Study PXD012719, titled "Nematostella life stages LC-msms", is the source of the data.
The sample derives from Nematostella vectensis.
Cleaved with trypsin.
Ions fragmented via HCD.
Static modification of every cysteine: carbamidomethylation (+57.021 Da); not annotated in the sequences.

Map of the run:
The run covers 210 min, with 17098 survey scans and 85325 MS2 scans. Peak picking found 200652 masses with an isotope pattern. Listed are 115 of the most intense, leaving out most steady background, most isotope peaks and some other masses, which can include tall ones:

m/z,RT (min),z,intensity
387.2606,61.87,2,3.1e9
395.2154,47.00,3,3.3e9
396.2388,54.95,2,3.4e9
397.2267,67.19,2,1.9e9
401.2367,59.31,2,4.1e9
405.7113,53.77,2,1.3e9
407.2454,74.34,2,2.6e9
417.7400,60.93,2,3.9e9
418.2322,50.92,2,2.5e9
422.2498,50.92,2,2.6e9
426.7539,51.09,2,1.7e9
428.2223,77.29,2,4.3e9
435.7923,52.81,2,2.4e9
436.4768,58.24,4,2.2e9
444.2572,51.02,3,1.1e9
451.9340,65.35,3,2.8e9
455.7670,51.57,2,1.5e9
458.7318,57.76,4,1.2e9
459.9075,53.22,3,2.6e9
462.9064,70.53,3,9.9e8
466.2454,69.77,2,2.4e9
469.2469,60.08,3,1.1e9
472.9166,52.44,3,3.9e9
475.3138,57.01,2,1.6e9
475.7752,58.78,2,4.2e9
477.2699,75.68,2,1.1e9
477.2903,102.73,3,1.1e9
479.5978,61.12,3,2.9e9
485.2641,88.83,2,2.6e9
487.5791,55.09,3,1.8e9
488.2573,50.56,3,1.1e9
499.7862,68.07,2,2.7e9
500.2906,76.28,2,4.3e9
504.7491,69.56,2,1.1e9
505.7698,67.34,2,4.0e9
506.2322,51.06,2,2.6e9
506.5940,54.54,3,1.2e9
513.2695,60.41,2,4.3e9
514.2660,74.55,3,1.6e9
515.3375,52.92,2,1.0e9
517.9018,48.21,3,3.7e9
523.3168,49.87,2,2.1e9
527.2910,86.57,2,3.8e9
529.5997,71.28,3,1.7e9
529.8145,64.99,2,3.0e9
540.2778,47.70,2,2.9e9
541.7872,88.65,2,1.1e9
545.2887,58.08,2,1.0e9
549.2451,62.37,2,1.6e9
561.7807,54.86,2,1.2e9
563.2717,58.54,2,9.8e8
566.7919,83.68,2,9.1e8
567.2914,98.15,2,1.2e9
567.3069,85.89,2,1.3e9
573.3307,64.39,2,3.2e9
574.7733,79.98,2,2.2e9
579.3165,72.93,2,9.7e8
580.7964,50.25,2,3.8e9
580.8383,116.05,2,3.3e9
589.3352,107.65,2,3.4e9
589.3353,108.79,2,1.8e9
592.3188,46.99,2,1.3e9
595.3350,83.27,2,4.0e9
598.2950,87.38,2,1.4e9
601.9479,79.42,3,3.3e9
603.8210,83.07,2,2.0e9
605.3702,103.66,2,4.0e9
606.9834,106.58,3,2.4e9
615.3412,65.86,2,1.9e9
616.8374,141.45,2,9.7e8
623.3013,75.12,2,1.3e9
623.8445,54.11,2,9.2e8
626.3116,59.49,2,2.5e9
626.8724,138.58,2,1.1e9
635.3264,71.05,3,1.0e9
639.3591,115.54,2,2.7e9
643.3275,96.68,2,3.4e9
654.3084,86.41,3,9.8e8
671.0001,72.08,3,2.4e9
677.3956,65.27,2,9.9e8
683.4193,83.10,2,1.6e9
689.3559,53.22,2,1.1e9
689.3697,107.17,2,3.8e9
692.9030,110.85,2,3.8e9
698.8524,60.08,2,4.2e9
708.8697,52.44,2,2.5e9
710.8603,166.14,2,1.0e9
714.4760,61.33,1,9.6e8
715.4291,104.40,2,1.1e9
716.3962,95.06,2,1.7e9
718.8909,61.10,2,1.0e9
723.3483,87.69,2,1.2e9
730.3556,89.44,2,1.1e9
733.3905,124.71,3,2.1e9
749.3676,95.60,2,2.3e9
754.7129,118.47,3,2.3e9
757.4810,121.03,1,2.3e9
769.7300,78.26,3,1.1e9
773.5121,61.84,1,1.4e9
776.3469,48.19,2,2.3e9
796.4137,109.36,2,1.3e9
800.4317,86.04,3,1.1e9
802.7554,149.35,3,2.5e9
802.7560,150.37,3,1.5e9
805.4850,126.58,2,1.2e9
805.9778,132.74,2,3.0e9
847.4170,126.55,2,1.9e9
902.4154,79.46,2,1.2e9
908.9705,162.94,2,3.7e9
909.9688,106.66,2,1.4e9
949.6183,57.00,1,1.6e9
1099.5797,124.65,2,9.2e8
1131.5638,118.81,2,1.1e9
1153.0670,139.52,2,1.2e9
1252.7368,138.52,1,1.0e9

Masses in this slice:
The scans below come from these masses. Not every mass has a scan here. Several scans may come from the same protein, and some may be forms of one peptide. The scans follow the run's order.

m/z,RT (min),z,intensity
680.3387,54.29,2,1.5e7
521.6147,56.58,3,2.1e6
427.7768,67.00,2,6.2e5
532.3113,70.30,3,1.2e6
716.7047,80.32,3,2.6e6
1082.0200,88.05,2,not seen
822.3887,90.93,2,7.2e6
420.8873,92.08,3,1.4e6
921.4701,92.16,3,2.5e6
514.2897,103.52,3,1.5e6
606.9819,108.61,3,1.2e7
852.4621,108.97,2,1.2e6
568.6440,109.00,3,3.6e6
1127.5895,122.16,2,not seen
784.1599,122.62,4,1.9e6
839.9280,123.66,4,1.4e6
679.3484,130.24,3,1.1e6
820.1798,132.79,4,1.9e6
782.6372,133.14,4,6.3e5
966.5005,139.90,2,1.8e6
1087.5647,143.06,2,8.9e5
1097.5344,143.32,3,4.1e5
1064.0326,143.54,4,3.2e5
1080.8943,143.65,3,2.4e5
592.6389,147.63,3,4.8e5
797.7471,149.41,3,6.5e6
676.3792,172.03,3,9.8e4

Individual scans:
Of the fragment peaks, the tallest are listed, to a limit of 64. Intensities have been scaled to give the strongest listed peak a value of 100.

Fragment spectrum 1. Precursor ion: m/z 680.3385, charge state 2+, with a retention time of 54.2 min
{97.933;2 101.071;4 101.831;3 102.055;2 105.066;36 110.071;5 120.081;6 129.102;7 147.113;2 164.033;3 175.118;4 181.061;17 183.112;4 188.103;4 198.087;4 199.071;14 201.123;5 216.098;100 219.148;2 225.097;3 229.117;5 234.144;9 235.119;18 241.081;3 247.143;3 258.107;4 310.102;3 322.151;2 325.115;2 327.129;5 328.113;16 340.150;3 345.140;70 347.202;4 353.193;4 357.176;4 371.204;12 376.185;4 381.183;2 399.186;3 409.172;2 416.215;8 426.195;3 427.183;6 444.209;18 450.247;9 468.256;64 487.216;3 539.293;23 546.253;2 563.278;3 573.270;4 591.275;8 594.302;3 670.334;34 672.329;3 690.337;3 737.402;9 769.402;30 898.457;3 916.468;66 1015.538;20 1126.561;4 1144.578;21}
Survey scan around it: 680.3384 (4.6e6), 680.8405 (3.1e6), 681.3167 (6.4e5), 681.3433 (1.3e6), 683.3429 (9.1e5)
Potential peptides: no reliable match

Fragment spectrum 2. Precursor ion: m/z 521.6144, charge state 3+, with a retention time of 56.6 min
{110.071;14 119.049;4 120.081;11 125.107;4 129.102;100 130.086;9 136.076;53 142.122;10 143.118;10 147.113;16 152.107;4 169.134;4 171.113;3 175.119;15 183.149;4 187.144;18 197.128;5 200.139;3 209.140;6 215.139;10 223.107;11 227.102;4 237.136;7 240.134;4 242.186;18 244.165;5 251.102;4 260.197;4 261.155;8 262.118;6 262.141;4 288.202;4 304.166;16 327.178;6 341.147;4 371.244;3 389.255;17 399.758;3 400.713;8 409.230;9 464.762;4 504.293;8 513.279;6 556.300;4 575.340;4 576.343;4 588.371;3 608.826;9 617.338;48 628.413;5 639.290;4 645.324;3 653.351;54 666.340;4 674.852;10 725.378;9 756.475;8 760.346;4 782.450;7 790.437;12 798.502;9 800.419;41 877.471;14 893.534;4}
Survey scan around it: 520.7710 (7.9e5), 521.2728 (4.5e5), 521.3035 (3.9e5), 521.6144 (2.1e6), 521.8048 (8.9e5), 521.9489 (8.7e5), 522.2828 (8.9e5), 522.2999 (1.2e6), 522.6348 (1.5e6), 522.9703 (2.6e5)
Potential peptides:
  LTDPENHQQLVLR	99%
From: trimethyllysine dioxygenase (NEMVEDRAFT_v1g208460, A7S8L4)
Fragment assignments: 175.119: y1, 288.202: y2, 628.413: y5, 756.475: y6, 893.534: y7, 504.293: y8^2, 617.338: y10^2, 674.852: y11^2, 725.378: y12^2, 215.139: b2, 608.826: y10-NH3^2, 666.340: y11-NH3^2, 197.128: b2-H2O, 187.144: a2, 341.147: PEN internal, 110.071: Imm-H

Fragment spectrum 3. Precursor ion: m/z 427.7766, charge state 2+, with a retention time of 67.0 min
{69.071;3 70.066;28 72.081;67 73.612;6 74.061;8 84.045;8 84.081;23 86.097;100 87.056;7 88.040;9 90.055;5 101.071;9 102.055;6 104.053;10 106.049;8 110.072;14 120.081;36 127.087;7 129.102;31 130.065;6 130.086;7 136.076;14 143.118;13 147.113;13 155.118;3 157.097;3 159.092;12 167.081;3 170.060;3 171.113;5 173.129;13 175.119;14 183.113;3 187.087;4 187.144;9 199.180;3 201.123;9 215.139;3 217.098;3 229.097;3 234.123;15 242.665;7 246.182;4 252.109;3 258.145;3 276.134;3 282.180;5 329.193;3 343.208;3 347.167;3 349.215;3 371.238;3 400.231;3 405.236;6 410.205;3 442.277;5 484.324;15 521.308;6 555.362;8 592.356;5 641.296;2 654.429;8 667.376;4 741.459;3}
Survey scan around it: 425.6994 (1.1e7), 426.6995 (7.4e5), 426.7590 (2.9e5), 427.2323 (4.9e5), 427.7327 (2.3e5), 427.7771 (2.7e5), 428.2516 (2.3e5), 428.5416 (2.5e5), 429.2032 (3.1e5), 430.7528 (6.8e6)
Potential peptides:
  LSVAPVLR	98%
From: DUF3730 domain-containing protein (NEMVEDRAFT_v1g211371, A7SF91)
Fragment assignments: 175.119: y1, 484.324: y4, 242.665: y4^2, 555.362: y5, 654.429: y6, 741.459: y7, 371.238: y7^2, 201.123: b2, 183.113: b2-H2O, 282.180: b3-H2O, 173.129: a2, 143.118: VA-CO internal, 171.113: VA internal, 258.145: SVA internal, 70.066: Imm-P, 72.081: Imm-V, 86.097: Imm-L/I

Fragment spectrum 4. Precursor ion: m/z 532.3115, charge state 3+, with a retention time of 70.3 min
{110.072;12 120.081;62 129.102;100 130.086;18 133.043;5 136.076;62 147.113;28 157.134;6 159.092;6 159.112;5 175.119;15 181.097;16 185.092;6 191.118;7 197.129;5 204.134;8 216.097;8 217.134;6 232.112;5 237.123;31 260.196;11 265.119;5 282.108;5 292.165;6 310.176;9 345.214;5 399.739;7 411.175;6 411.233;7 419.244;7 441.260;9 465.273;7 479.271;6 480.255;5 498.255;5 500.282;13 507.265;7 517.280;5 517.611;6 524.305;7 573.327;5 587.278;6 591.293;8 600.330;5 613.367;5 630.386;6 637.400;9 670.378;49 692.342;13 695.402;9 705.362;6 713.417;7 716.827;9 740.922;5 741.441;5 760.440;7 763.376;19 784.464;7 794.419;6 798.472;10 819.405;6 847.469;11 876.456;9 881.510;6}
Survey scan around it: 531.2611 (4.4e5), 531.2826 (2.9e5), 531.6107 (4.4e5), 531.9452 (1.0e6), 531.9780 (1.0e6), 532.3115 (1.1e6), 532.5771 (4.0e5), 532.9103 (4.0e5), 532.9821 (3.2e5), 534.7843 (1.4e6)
Potential peptides:
  LKRPMSPFLLTYK at M+1	99%
From: Uncharacterized protein (NEMVEDRAFT_v1g244414, A7SD28)
Fragment assignments: 147.113: y1, 310.176: y2, 524.305: y4, 637.400: y5, 784.464: y6, 881.510: y7, 441.260: y7^2, 740.922: y12^2, 713.417: b6, 479.271: b8^2, 129.102: y1-H2O, 130.086: y1-NH3, 292.165: y2-H2O, 695.402: b6-H2O, 120.081: Imm-F, 136.076: Imm-Y

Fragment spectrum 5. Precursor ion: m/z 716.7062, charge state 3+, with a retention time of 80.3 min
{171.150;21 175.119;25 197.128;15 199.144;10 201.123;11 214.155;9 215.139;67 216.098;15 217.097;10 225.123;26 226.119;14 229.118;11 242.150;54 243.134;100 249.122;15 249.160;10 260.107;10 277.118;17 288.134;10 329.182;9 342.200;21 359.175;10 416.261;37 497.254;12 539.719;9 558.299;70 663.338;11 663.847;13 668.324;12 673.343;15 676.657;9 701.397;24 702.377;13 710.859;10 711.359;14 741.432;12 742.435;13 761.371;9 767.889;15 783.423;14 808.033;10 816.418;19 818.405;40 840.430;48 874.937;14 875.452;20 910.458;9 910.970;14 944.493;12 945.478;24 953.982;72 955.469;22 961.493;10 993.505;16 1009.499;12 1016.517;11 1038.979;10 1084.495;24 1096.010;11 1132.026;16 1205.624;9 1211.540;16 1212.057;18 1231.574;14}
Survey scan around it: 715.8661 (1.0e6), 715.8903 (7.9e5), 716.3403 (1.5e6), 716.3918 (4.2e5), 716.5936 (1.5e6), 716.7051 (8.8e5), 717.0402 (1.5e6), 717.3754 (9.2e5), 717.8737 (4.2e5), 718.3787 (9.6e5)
Potential peptides:
  LQSALTNSQNFKDGLDGAIR	99%
From: Calponin-homology (CH) domain-containing protein (NEMVEDRAFT_v1g211305, A7SF38)
Fragment assignments: 175.119: y1, 416.261: y4, 701.397: y7, 816.418: y8, 1205.624: y11, 710.859: y13^2, 767.889: y14^2, 818.405: y15^2, 874.937: y16^2, 910.458: y17^2, 953.982: y18^2, 242.150: b2, 329.182: b3, 945.478: y18-NH3^2, 1009.499: y19-NH3^2, 225.123: b2-NH3, 711.359: b7-NH3, 214.155: a2

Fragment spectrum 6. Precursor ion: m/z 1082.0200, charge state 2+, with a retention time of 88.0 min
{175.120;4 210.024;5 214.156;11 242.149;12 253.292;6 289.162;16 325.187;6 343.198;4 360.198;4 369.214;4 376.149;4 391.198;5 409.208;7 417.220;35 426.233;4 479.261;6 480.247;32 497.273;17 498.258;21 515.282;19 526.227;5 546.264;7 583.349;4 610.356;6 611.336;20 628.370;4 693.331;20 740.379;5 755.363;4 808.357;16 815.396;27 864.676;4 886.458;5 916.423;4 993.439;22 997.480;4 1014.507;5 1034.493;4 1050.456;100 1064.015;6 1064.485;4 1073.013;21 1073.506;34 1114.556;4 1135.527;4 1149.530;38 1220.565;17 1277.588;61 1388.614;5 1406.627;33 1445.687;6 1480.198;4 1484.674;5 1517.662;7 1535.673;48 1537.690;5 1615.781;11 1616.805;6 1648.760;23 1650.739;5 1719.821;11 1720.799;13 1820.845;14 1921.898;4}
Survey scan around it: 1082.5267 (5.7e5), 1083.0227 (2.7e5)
Potential peptides:
  QLTTAIEEGAVGGQDFEGAGGR	99%
From: Uncharacterized protein (NEMVEDRAFT_v1g202784, A7RVK8)
Fragment assignments: 175.120: y1, 289.162: y3, 360.198: y4, 417.220: y5, 546.264: y6, 693.331: y7, 808.357: y8, 993.439: y10, 1050.456: y11, 1149.530: y12, 1220.565: y13, 1277.588: y14, 1406.627: y15, 1535.673: y16, 1648.760: y17, 1820.845: y19, 1921.898: y20, 242.149: b2, 343.198: b3, 515.282: b5, 628.370: b6, 886.458: b8, 1014.507: b10, 1388.614: y15-H2O, 1517.662: y16-H2O, 325.187: b3-H2O, 426.233: b4-H2O, 497.273: b5-H2O, 498.258: b5-NH3, 610.356: b6-H2O, 611.336: b6-NH3, 740.379: b7-NH3, 997.480: b10-NH3, 214.156: a2, 1073.013: prec-H2O^2, 1073.506: prec-NH3^2

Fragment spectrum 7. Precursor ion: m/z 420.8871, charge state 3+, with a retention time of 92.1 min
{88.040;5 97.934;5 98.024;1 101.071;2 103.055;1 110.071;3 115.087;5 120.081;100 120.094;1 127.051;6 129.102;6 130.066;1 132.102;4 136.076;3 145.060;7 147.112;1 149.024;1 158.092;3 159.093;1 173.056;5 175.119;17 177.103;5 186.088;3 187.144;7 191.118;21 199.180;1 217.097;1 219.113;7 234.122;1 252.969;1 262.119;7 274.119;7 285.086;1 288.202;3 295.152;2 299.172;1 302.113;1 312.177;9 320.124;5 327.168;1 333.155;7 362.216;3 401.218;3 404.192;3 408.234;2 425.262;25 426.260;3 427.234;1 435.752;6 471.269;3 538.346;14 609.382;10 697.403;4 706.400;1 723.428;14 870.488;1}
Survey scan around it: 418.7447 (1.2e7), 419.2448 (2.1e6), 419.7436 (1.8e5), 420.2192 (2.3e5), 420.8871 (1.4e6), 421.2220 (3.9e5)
Potential peptides:
  DGFAFNAIIHR	99%
From: Calponin-homology (CH) domain-containing protein (NEMVEDRAFT_v1g211305, A7SF38)
Fragment assignments: 175.119: y1, 312.177: y2, 425.262: y3, 538.346: y4, 609.382: y5, 723.428: y6, 362.216: y6^2, 870.488: y7, 435.752: y7^2, 471.269: y8^2, 173.056: b2, 320.124: b3, 158.092: y1-NH3, 295.152: y2-NH3, 408.234: y3-NH3, 706.400: y6-NH3, 427.234: y7-NH3^2, 302.113: b3-H2O, 88.040: a1, 145.060: a2, 186.088: NA internal, 191.118: FA-CO internal, 219.113: FA internal, 234.122: FN-CO internal, 262.119: FN internal, 299.172: NAI internal, 333.155: AFN internal, 404.192: AFNA internal, 110.071: Imm-H, 120.081: Imm-F

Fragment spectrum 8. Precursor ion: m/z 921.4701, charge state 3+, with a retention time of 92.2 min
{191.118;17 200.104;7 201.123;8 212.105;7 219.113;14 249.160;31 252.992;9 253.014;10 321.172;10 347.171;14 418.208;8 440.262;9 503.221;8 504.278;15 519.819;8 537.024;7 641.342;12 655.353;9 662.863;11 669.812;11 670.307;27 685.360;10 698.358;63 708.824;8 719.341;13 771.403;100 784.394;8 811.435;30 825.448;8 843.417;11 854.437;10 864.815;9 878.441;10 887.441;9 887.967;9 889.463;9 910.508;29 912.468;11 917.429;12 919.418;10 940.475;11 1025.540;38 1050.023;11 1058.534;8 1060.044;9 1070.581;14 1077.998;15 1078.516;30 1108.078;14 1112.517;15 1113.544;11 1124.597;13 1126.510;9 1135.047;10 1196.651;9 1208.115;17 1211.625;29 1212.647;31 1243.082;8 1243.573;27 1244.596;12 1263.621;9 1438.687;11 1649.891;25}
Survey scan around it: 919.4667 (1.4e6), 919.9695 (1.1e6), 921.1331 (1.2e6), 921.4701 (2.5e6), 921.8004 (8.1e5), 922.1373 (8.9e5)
Potential peptides:
  AFQAEVNSHQPEVISVDVLGHSIER at M+1	99%
From: Calponin-homology (CH) domain-containing protein (NEMVEDRAFT_v1g211305, A7SF38)
Fragment assignments: 504.278: y4, 641.342: y5, 321.172: y5^2, 698.358: y6, 811.435: y7, 910.508: y8, 1025.540: y9, 1124.597: y10, 1211.625: y11, 662.863: y12^2, 1649.891: y15, 825.448: y15^2, 889.463: y16^2, 1058.534: y19^2, 1108.078: y20^2, 1208.115: y22^2, 219.113: b2, 347.171: b3, 418.208: b4, 1112.517: b10, 669.812: b12^2, 719.341: b13^2, 1050.023: y19-NH3^2, 1263.621: y23-NH3^2, 917.429: b17-H2O^2, 191.118: a2, 200.104: QA internal, 201.123: IS internal, 670.307: b12^2 M+1

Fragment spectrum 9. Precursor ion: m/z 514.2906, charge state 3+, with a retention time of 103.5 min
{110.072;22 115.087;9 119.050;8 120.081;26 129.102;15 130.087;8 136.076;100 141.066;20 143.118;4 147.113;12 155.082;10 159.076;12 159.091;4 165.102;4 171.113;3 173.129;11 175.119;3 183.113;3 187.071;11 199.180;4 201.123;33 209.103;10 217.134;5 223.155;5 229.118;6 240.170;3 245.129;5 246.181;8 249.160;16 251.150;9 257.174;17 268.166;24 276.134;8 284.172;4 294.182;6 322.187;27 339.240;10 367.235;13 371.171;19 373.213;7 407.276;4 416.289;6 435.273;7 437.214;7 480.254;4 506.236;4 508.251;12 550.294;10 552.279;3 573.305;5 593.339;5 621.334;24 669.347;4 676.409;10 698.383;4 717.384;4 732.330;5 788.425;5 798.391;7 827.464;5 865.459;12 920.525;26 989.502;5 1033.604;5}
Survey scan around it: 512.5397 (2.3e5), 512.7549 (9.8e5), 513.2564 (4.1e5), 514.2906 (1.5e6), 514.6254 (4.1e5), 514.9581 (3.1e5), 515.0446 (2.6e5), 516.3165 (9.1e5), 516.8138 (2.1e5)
Potential peptides:
  ADLAHLPFYPGLVK	99%
From: nucleoside-diphosphate kinase (NEMVEDRAFT_v1g115087, A7SE67)
Fragment assignments: 147.113: y1, 246.181: y2, 416.289: y4, 257.174: y5^2, 676.409: y6, 920.525: y8, 1033.604: y9, 187.071: b2, 508.251: b5, 621.334: b6, 865.459: b8, 129.102: y1-H2O, 130.087: y1-NH3, 159.076: a2, 480.254: a5, 593.339: a6, 143.118: GL-CO internal, 155.082: PG internal, 171.113: GL internal, 201.123: DL-CO internal, 209.103: AH internal, 217.134: PF-CO internal, 223.155: HL-CO internal, 229.118: DL internal, 245.129: PF internal, 251.150: HL internal, 268.166: PGL internal, 322.187: LAH internal, 367.235: PGLV internal, 435.273: LAHL internal, 437.214: DLAH internal, 110.072: Imm-H, 120.081: Imm-F, 136.076: Imm-Y

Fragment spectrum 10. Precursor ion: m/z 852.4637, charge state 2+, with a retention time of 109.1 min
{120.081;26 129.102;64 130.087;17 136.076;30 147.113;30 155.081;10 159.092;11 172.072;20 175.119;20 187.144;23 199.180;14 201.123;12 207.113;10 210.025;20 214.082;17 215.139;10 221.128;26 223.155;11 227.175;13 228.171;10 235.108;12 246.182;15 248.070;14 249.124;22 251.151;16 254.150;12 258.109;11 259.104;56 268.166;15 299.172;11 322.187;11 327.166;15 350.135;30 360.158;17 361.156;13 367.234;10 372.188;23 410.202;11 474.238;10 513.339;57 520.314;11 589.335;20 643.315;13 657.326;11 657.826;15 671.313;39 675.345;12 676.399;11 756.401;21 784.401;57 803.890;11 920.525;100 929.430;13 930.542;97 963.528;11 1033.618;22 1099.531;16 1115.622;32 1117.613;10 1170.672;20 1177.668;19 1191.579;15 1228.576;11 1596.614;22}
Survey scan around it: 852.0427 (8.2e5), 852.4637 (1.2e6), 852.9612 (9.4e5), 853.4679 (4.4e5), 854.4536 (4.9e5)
Relative to scan 9, the neutral mass is about 163.06 Da heavier. Shared peaks include scan 9's y1, y2, y6, y8 and y9. Shifted by that mass: scan 9's b2 to 350.135 (b3 here), b5 to 671.313 (b6 here), b6 to 784.401 (b7 here).
Potential peptides:
  YADLAHLPFYPGLVK	99%
From: nucleoside-diphosphate kinase (NEMVEDRAFT_v1g115087, A7SE67)
Fragment assignments: 147.113: y1, 246.182: y2, 513.339: y5, 676.399: y6, 920.525: y8, 1033.618: y9, 1170.672: y10, 235.108: b2, 350.135: b3, 671.313: b6, 784.401: b7, 1191.579: b10, 129.102: y1-H2O, 130.087: y1-NH3, 228.171: y2-H2O, 207.113: a2, 756.401: a7, 268.166: PGL internal, 322.187: LAH internal, 367.234: PGLV internal, 120.081: Imm-F, 136.076: Imm-Y

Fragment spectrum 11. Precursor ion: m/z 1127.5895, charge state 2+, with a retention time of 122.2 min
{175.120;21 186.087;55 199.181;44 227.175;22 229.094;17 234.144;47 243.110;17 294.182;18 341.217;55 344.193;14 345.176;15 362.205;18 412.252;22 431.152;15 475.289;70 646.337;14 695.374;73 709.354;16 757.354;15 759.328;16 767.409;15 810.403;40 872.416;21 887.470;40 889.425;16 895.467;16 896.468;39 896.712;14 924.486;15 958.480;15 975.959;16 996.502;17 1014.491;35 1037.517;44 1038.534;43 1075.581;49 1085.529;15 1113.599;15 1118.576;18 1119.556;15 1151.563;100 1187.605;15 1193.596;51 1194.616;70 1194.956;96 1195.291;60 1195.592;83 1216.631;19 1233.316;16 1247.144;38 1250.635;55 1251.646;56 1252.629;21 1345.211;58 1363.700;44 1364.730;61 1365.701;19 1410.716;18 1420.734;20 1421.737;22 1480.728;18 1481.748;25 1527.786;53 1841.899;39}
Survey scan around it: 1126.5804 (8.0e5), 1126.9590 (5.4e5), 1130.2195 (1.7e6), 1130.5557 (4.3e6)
Potential peptides: not identified

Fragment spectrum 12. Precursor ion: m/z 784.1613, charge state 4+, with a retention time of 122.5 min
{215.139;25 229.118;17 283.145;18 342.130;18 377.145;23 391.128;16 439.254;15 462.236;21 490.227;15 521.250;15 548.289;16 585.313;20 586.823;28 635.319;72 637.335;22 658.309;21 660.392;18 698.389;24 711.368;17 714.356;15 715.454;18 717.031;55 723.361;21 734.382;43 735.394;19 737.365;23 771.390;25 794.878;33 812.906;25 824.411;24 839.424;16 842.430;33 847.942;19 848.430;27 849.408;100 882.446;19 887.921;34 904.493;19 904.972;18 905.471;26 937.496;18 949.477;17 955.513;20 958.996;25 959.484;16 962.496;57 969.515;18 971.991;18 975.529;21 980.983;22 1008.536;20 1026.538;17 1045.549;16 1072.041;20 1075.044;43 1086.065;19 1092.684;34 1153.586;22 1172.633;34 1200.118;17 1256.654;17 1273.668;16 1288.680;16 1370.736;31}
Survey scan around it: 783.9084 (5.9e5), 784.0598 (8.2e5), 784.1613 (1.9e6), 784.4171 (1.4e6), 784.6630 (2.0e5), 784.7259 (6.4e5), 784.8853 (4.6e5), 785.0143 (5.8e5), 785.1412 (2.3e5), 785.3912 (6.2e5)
Potential peptides:
  GFGDISAALASNHALHSLPTPLIDVSQCIK at M+1	90%
From: Uncharacterized protein (NEMVEDRAFT_v1g81393, A7RHG4)
Fragment assignments: 548.289: y4, 635.319: y5, 734.382: y6, 849.408: y7, 962.496: y8, 1172.633: y10, 586.823: y10^2, 1273.668: y11, 637.335: y11^2, 1370.736: y12, 377.145: b4, 490.227: b5, 980.983: b20^2, 1086.065: b22^2, 1200.118: b24^2, 1256.654: y11-NH3, 937.496: y17-H2O^2, 971.991: b20-H2O^2, 462.236: a5, 439.254: PLID internal

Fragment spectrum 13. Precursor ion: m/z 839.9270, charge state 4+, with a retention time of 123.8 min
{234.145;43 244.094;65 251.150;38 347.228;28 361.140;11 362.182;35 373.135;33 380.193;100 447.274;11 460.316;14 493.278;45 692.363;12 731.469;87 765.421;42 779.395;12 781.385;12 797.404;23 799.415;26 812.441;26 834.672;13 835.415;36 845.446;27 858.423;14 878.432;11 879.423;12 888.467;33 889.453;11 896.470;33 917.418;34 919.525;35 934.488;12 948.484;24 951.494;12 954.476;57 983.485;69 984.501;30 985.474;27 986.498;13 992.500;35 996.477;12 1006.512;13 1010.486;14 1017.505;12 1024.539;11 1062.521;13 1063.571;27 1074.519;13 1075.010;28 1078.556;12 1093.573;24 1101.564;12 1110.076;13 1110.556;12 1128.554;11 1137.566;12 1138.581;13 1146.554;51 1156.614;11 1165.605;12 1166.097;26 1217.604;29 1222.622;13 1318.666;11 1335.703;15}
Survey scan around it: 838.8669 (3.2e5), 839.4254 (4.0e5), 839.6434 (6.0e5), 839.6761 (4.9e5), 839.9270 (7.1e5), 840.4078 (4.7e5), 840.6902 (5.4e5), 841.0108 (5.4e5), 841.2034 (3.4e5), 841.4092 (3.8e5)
Potential peptides:
  ELHLPEFLNIEKDVTDDKAYSMYNLSLR at M+3	90%
From: NadR/Ttd14 AAA domain-containing protein (NEMVEDRAFT_v1g194572, A7SXK8)
Fragment assignments: 765.421: y6, 896.470: y7, 1146.554: y9, 1217.604: y10, 1074.519: y18^2, 954.476: y24^3, 380.193: b3, 493.278: b4, 1093.573: b9, 1335.703: b11, 1128.554: y9-H2O, 362.182: b3-H2O, 1318.666: b11-NH3, 996.477: b17-NH3^2, 834.672: prec-H2O^4

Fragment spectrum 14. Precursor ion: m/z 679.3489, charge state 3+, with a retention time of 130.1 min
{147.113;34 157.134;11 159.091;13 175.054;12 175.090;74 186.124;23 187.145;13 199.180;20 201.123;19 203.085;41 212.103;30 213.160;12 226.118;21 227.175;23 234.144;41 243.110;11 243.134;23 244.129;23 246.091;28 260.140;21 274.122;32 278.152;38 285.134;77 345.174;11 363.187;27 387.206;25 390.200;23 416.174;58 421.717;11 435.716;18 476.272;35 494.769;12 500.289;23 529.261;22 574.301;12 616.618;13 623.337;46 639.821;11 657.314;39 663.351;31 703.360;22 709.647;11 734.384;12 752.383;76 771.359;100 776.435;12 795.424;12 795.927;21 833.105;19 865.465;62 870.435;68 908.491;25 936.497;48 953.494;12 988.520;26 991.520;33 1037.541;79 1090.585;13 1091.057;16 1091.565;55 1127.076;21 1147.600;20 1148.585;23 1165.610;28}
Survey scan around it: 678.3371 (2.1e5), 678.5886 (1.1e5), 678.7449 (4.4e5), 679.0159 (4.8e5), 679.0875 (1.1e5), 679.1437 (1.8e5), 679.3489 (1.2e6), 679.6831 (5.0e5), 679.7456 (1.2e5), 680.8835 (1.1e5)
Potential peptides:
  FHMLQNVQTALEFLESK at M+1	99%
From: Calponin-homology (CH) domain-containing protein (NEMVEDRAFT_v1g211305, A7SF38)
Fragment assignments: 147.113: y1, 234.144: y2, 363.187: y3, 476.272: y4, 623.337: y5, 752.383: y6, 865.465: y7, 936.497: y8, 1037.541: y9, 1165.610: y10, 285.134: b2, 416.174: b3, 529.261: b4, 657.314: b5, 771.359: b6, 870.435: b7, 435.716: b7^2, 345.174: y3-H2O, 1147.600: y10-H2O, 1148.585: y10-NH3, 574.301: y10-H2O^2, 243.110: QN internal, 243.134: LE internal, 390.200: LEF internal

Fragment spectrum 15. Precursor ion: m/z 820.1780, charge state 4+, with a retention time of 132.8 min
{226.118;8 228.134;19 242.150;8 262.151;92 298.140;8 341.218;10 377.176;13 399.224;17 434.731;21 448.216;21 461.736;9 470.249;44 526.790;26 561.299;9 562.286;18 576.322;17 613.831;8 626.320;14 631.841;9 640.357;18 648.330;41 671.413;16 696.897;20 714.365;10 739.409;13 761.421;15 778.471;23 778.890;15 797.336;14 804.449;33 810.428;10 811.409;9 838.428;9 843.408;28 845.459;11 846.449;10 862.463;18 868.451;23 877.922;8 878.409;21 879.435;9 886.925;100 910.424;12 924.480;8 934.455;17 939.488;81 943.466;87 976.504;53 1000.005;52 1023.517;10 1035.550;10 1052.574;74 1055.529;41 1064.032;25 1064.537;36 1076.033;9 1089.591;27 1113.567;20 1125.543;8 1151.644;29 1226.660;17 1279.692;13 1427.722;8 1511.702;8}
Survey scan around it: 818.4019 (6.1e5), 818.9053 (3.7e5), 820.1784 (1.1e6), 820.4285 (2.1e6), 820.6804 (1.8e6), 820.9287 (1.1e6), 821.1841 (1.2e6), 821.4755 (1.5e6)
Potential peptides:
  KNPNATLEALVQLISEENSHINTLSIADSR	99%
From: Uncharacterized protein (NEMVEDRAFT_v1g81393, A7RHG4)
Fragment assignments: 262.151: y2, 377.176: y3, 448.216: y4, 561.299: y5, 648.330: y6, 761.421: y7, 862.463: y8, 976.504: y9, 1089.591: y10, 1226.660: y11, 613.831: y11^2, 1427.722: y13, 714.365: y13^2, 778.890: y14^2, 843.408: y15^2, 886.925: y16^2, 943.466: y17^2, 1000.005: y18^2, 1064.032: y19^2, 1113.567: y20^2, 626.320: b6, 739.409: b7, 868.451: b8, 434.731: b8^2, 939.488: b9, 470.249: b9^2, 1052.574: b10, 526.790: b10^2, 1151.644: b11, 576.322: b11^2, 1279.692: b12, 640.357: b12^2, 696.897: b13^2, 877.922: y16-H2O^2, 878.409: y16-NH3^2, 934.455: y17-H2O^2, 1055.529: y19-NH3^2, 226.118: b2-NH3, 461.736: b9-NH3^2, 1035.550: b10-NH3, 631.841: b12-NH3^2, 228.134: VQ internal, 242.150: QL internal, 341.218: LVQ internal, 1064.537: y19^2 M+1

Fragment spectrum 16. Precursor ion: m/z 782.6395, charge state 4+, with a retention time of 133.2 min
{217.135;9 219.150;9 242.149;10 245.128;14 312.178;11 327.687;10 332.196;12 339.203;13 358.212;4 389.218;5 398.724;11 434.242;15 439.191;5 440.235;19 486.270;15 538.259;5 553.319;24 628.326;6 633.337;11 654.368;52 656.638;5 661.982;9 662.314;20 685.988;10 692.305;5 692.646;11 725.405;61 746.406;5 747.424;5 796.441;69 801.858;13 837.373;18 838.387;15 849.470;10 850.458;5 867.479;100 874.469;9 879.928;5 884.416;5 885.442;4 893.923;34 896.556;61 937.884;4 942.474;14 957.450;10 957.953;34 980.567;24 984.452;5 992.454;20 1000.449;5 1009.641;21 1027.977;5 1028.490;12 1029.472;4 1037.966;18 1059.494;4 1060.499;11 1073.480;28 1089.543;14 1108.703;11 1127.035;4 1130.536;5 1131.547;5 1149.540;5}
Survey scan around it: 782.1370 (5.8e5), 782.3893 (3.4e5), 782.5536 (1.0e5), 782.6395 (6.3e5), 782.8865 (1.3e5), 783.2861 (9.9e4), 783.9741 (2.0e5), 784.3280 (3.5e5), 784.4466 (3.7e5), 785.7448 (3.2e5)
Potential peptides:
  FPLQFLQCDMANHALQCAIAAATLQHR at M+2	98%
From: Transportin-3 (NEMVEDRAFT_v1g174976, A7SW84)
Fragment assignments: 312.178: y2, 440.235: y3, 553.319: y4, 654.368: y5, 327.687: y5^2, 725.405: y6, 796.441: y7, 398.724: y7^2, 867.479: y8, 434.242: y8^2, 980.567: y9, 245.128: b2, 358.212: b3, 486.270: b4, 633.337: b5, 1149.540: b9, 801.858: b13^2, 837.373: b14^2, 893.923: b15^2, 957.953: b16^2, 1037.966: b17^2, 1073.480: b18^2, 849.470: y8-H2O, 850.458: y8-NH3, 217.135: a2, 242.149: LQ internal, 339.203: PLQ internal, 389.218: LQF internal

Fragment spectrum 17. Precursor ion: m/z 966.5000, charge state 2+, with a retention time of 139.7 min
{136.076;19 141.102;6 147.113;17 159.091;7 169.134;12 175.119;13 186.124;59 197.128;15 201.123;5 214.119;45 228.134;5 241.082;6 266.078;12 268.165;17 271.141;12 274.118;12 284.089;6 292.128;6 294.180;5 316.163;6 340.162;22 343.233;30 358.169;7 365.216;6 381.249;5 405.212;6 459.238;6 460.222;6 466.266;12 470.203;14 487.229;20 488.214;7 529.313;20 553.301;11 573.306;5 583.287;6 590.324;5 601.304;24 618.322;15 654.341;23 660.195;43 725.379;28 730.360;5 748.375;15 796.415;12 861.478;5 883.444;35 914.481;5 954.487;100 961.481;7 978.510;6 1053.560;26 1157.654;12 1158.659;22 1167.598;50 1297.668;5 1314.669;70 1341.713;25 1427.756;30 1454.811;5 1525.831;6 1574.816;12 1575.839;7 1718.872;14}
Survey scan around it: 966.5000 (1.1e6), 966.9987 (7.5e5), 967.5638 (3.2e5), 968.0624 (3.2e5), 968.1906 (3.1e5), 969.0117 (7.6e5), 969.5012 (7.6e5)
Potential peptides:
  NVGSFLFNVASAATSTAFK	99%
From: BSD domain-containing protein (NEMVEDRAFT_v1g244186, A7SBU3)
Fragment assignments: 147.113: y1, 294.180: y2, 365.216: y3, 466.266: y4, 553.301: y5, 654.341: y6, 725.379: y7, 796.415: y8, 883.444: y9, 954.487: y10, 1053.560: y11, 1167.598: y12, 1314.669: y13, 1427.756: y14, 1574.816: y15, 1718.872: y17, 214.119: b2, 271.141: b3, 358.169: b4, 618.322: b6, 978.510: b9, 340.162: b4-H2O, 487.229: b5-H2O, 488.214: b5-NH3, 601.304: b6-NH3, 748.375: b7-NH3, 961.481: b9-NH3, 186.124: a2, 590.324: a6, 274.118: GSF-H2O internal, 292.128: GSF internal, 405.212: GSFL internal

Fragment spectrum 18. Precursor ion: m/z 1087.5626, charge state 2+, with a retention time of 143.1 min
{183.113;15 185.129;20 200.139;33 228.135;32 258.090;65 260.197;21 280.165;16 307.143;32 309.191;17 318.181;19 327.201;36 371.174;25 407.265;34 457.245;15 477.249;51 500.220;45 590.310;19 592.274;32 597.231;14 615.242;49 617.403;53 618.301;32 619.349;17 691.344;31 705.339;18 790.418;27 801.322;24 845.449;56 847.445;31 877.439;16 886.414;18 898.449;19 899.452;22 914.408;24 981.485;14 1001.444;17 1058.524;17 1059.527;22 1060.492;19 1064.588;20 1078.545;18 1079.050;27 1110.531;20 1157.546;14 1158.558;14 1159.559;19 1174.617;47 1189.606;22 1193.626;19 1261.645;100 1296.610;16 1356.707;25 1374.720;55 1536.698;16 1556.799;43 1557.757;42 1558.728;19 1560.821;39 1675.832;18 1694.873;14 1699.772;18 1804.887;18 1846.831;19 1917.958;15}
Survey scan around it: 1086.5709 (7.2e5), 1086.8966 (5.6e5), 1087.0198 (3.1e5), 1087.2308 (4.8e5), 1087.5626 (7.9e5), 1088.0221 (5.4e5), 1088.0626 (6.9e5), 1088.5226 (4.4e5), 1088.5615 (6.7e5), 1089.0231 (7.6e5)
Potential peptides:
  FGLYHSLYEWFNPLFLK	99%
From: alpha-L-fucosidase (NEMVEDRAFT_v1g158453, A7RGT0)
Fragment assignments: 260.197: y2, 407.265: y3, 617.403: y5, 1064.588: y8, 1193.626: y9, 1356.707: y10, 1556.799: y12, 847.445: y13^2, 318.181: b3, 618.301: b5, 705.339: b6, 981.485: b8, 1110.531: b9, 1296.610: b10, 1675.832: y13-H2O, 590.310: a5, 1078.545: prec-H2O^2, 1079.050: prec-NH3^2, 592.274: LYEW internal

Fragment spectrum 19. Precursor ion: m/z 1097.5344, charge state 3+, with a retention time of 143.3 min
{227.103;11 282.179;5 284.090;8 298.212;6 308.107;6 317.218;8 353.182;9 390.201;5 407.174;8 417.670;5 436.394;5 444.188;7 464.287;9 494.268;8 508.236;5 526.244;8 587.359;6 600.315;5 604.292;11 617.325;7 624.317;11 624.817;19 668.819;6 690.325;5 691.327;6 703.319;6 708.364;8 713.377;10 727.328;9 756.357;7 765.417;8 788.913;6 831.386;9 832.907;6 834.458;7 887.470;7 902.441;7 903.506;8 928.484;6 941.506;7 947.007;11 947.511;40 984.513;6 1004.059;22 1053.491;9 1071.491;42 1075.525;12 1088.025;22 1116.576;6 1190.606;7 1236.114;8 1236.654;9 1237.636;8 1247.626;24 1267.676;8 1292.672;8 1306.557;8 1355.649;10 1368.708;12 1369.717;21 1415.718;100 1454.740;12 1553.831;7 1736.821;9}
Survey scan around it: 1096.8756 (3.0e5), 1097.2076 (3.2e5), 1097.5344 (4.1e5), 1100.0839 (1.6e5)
Potential peptides:
  VASSPGEQSEVPSVCFVIPAPDLEAIDFATR at M+2	60%
From: Calponin-homology (CH) domain-containing protein (NEMVEDRAFT_v1g211305, A7SF38), if the peptide is right
Fragment assignments: 494.268: y4, 1247.626: y11, 624.317: y11^2, 1415.718: y13, 708.364: y13^2, 756.357: b8, 1071.491: b11, 353.182: y6-NH3^2, 1053.491: b11-H2O, 282.179: IPA internal, 407.174: VCF internal, 444.188: PSVC internal, 690.325: PSVCFV internal, 624.817: y11^2 M+1, 691.327: PSVCFV internal M+1

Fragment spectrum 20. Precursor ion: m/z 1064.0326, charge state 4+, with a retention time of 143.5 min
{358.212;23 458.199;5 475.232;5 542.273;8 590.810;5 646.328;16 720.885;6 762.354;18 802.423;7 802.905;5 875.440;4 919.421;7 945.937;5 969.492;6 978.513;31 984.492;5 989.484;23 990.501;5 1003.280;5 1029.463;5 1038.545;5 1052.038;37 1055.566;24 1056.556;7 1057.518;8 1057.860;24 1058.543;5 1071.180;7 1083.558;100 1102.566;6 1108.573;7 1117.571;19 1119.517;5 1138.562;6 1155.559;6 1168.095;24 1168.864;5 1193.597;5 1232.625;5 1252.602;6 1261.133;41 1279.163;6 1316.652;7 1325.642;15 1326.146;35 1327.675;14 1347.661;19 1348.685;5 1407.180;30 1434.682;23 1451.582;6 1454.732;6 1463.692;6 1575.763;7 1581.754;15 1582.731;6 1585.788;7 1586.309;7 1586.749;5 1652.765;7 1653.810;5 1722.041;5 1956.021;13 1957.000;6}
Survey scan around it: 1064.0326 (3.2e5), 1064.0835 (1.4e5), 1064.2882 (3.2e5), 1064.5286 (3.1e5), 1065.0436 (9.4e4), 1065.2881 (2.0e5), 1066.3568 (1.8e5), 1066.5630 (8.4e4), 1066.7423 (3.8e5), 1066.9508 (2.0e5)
Potential peptides:
  NFLRDPPSGVPFLYEGETMFPVALATLQKDENLEQMR	90%
From: BSD domain-containing protein (NEMVEDRAFT_v1g244186, A7SBU3)
Fragment assignments: 919.421: y7, 1575.763: y13, 1956.021: y17, 978.513: y17^2, 1052.038: y18^2, 1117.571: y19^2, 1168.095: y20^2, 1232.625: y21^2, 1261.133: y22^2, 1325.642: y23^2, 1407.180: y24^2, 1585.788: y27^2, 1057.518: y27^3, 1138.562: y30^3, 646.328: b5, 984.492: b9, 1083.558: b10, 542.273: b10^2, 590.810: b11^2, 1327.675: b12, 720.885: b13^2, 802.423: b14^2, 1316.652: b35^3, 969.492: y17-H2O^2, 1108.573: y19-H2O^2, 1252.602: y22-NH3^2, 1454.732: y25-H2O^2, 1055.566: a10, 358.212: PFL internal, 1057.860: y27^3 M+1, 1326.146: y23^2 M+1

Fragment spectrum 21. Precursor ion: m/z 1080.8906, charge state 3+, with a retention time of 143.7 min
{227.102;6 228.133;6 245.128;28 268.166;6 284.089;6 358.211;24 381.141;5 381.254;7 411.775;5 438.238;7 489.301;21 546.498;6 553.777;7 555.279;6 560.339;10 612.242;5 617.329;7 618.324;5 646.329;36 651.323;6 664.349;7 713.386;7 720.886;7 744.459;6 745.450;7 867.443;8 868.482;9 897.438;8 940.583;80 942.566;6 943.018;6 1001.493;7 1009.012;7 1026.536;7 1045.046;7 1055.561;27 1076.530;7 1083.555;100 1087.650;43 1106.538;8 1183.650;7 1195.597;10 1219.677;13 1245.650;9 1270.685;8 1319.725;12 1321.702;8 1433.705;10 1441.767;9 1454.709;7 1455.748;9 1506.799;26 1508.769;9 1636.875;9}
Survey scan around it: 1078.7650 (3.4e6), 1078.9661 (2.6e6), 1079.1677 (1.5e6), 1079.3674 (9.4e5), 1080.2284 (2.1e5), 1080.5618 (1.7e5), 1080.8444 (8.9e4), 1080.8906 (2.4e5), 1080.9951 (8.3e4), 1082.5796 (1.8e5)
Potential peptides:
  NFLRDPPSGVPFLYEGETMFPVALATLQK at M+3	90%
From: BSD domain-containing protein (NEMVEDRAFT_v1g244186, A7SBU3)
Fragment assignments: 489.301: y4, 560.339: y5, 744.459: y7, 940.583: y9, 1087.650: y10, 1319.725: y12, 646.329: b5, 1083.555: b10, 720.886: b13^2, 1001.493: b18-H2O^2, 1055.561: a10, 245.128: PF internal, 268.166: PVA internal, 358.211: PFL internal

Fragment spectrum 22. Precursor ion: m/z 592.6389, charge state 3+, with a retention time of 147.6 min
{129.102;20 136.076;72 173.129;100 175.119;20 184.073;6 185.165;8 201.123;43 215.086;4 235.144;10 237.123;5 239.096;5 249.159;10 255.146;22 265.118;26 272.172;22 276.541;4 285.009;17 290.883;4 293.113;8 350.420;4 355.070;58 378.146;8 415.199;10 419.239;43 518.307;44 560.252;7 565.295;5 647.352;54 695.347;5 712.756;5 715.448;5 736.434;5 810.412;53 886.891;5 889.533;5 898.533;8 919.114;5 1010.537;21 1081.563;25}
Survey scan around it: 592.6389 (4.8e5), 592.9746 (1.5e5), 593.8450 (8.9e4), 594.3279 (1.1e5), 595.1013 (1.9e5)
Potential peptides:
  SIMTYVASLYEVFPR	99%
From: Calponin-homology (CH) domain-containing protein (NEMVEDRAFT_v1g211305, A7SF38)
Fragment assignments: 175.119: y1, 272.172: y2, 419.239: y3, 518.307: y4, 647.352: y5, 810.412: y6, 1010.537: y8, 1081.563: y9, 201.123: b2, 695.347: b6, 255.146: y2-NH3, 415.199: b4-H2O, 173.129: a2, 237.123: TY-CO internal, 265.118: TY internal, 293.113: YE internal, 136.076: Imm-Y

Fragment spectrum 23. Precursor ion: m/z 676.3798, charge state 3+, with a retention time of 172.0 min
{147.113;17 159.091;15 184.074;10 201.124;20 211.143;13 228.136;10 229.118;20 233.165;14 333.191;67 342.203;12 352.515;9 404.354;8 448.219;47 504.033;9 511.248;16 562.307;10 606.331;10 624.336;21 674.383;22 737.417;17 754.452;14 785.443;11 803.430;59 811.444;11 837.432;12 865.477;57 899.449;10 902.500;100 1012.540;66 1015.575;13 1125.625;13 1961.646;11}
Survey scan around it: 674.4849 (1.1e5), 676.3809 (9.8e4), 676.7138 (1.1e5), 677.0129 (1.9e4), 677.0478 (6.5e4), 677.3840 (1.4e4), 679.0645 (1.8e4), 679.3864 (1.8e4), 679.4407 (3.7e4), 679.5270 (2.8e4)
Potential peptides:
  IPPNTTLQFIVELLDWK	98%
From: peptidylprolyl isomerase (NEMVEDRAFT_v1g183679, A7RZA5)
Fragment assignments: 147.113: y1, 333.191: y2, 448.219: y3, 674.383: y5, 803.430: y6, 902.500: y7, 1015.575: y8, 211.143: b2, 624.336: b6, 737.417: b7, 865.477: b8, 1012.540: b9, 1125.625: b10, 606.331: b6-H2O, 201.124: VE-CO internal, 229.118: VE internal, 342.203: IVE internal, 511.248: PPNTT internal, 159.091: Imm-W

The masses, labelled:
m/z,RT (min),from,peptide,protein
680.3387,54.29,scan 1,no label,-
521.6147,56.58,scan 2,LTDPENHQQLVLR,trimethyllysine dioxygenase (A7S8L4)
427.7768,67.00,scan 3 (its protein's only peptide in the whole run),LSVAPVLR,DUF3730 domain-containing protein (A7SF91) (rests on one peptide)
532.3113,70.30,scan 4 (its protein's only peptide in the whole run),LKRPMSPFLLTYK at M+1,Uncharacterized protein (A7SD28) (rests on one peptide)
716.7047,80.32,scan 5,LQSALTNSQNFKDGLDGAIR,Calponin-homology (CH) domain-containing protein (A7SF38)
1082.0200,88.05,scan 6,QLTTAIEEGAVGGQDFEGAGGR,Uncharacterized protein (A7RVK8)
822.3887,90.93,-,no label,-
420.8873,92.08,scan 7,DGFAFNAIIHR,Calponin-homology (CH) domain-containing protein (A7SF38)
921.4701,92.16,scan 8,AFQAEVNSHQPEVISVDVLGHSIER at M+1,Calponin-homology (CH) domain-containing protein (A7SF38)
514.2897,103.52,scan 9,ADLAHLPFYPGLVK,nucleoside-diphosphate kinase (A7SE67)
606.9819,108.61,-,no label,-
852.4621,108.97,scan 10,YADLAHLPFYPGLVK,nucleoside-diphosphate kinase (A7SE67)
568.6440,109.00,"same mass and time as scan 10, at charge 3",YADLAHLPFYPGLVK,nucleoside-diphosphate kinase (A7SE67)
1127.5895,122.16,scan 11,no label,-
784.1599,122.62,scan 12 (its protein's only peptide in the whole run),GFGDISAALASNHALHSLPTPLIDVSQCIK at M+1,Uncharacterized protein (A7RHG4) (rests on one peptide)
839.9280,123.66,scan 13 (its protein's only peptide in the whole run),ELHLPEFLNIEKDVTDDKAYSMYNLSLR at M+3,NadR/Ttd14 AAA domain-containing protein (A7SXK8) (rests on one peptide)
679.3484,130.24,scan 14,FHMLQNVQTALEFLESK at M+1,Calponin-homology (CH) domain-containing protein (A7SF38)
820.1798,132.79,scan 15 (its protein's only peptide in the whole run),KNPNATLEALVQLISEENSHINTLSIADSR,Uncharacterized protein (A7RHG4) (rests on one peptide)
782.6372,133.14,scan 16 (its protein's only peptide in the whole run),FPLQFLQCDMANHALQCAIAAATLQHR at M+2,Transportin-3 (A7SW84) (rests on one peptide)
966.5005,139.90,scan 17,NVGSFLFNVASAATSTAFK,BSD domain-containing protein (A7SBU3)
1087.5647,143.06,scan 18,FGLYHSLYEWFNPLFLK,alpha-L-fucosidase (A7RGT0)
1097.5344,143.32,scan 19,VASSPGEQSEVPSVCFVIPAPDLEAIDFATR at M+2 (uncertain),"Calponin-homology (CH) domain-containing protein (A7SF38), if the peptide is right"
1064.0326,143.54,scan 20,NFLRDPPSGVPFLYEGETMFPVALATLQKDENLEQMR,BSD domain-containing protein (A7SBU3)
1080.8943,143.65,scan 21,NFLRDPPSGVPFLYEGETMFPVALATLQK at M+3,BSD domain-containing protein (A7SBU3)
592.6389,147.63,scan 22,SIMTYVASLYEVFPR,Calponin-homology (CH) domain-containing protein (A7SF38)
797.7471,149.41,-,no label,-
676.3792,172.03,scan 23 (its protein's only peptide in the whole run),IPPNTTLQFIVELLDWK,peptidylprolyl isomerase (A7RZA5) (rests on one peptide)

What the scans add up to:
- Scans 5, 7, 8, 14 and 22: 5 peptides of Calponin-homology (CH) domain-containing protein (NEMVEDRAFT_v1g211305, A7SF38). These scans cover residues 92-108, 187-197, 249-263, 1858-1882 and 1909-1928 of its 3031 residues. Scan 19 may belong here too.
- Scans 9 and 10: 2 peptides of nucleoside-diphosphate kinase (NEMVEDRAFT_v1g115087, A7SE67). These scans cover residues 64-78 of its 165 residues.
- Scans 12 and 15: 2 peptides of Uncharacterized protein (NEMVEDRAFT_v1g81393, A7RHG4). These scans cover residues 110-139 and 199-228 of its 320 residues.
- Scans 17, 20 and 21: 3 peptides of BSD domain-containing protein (NEMVEDRAFT_v1g244186, A7SBU3). These scans cover residues 69-87 and 145-181 of its 364 residues.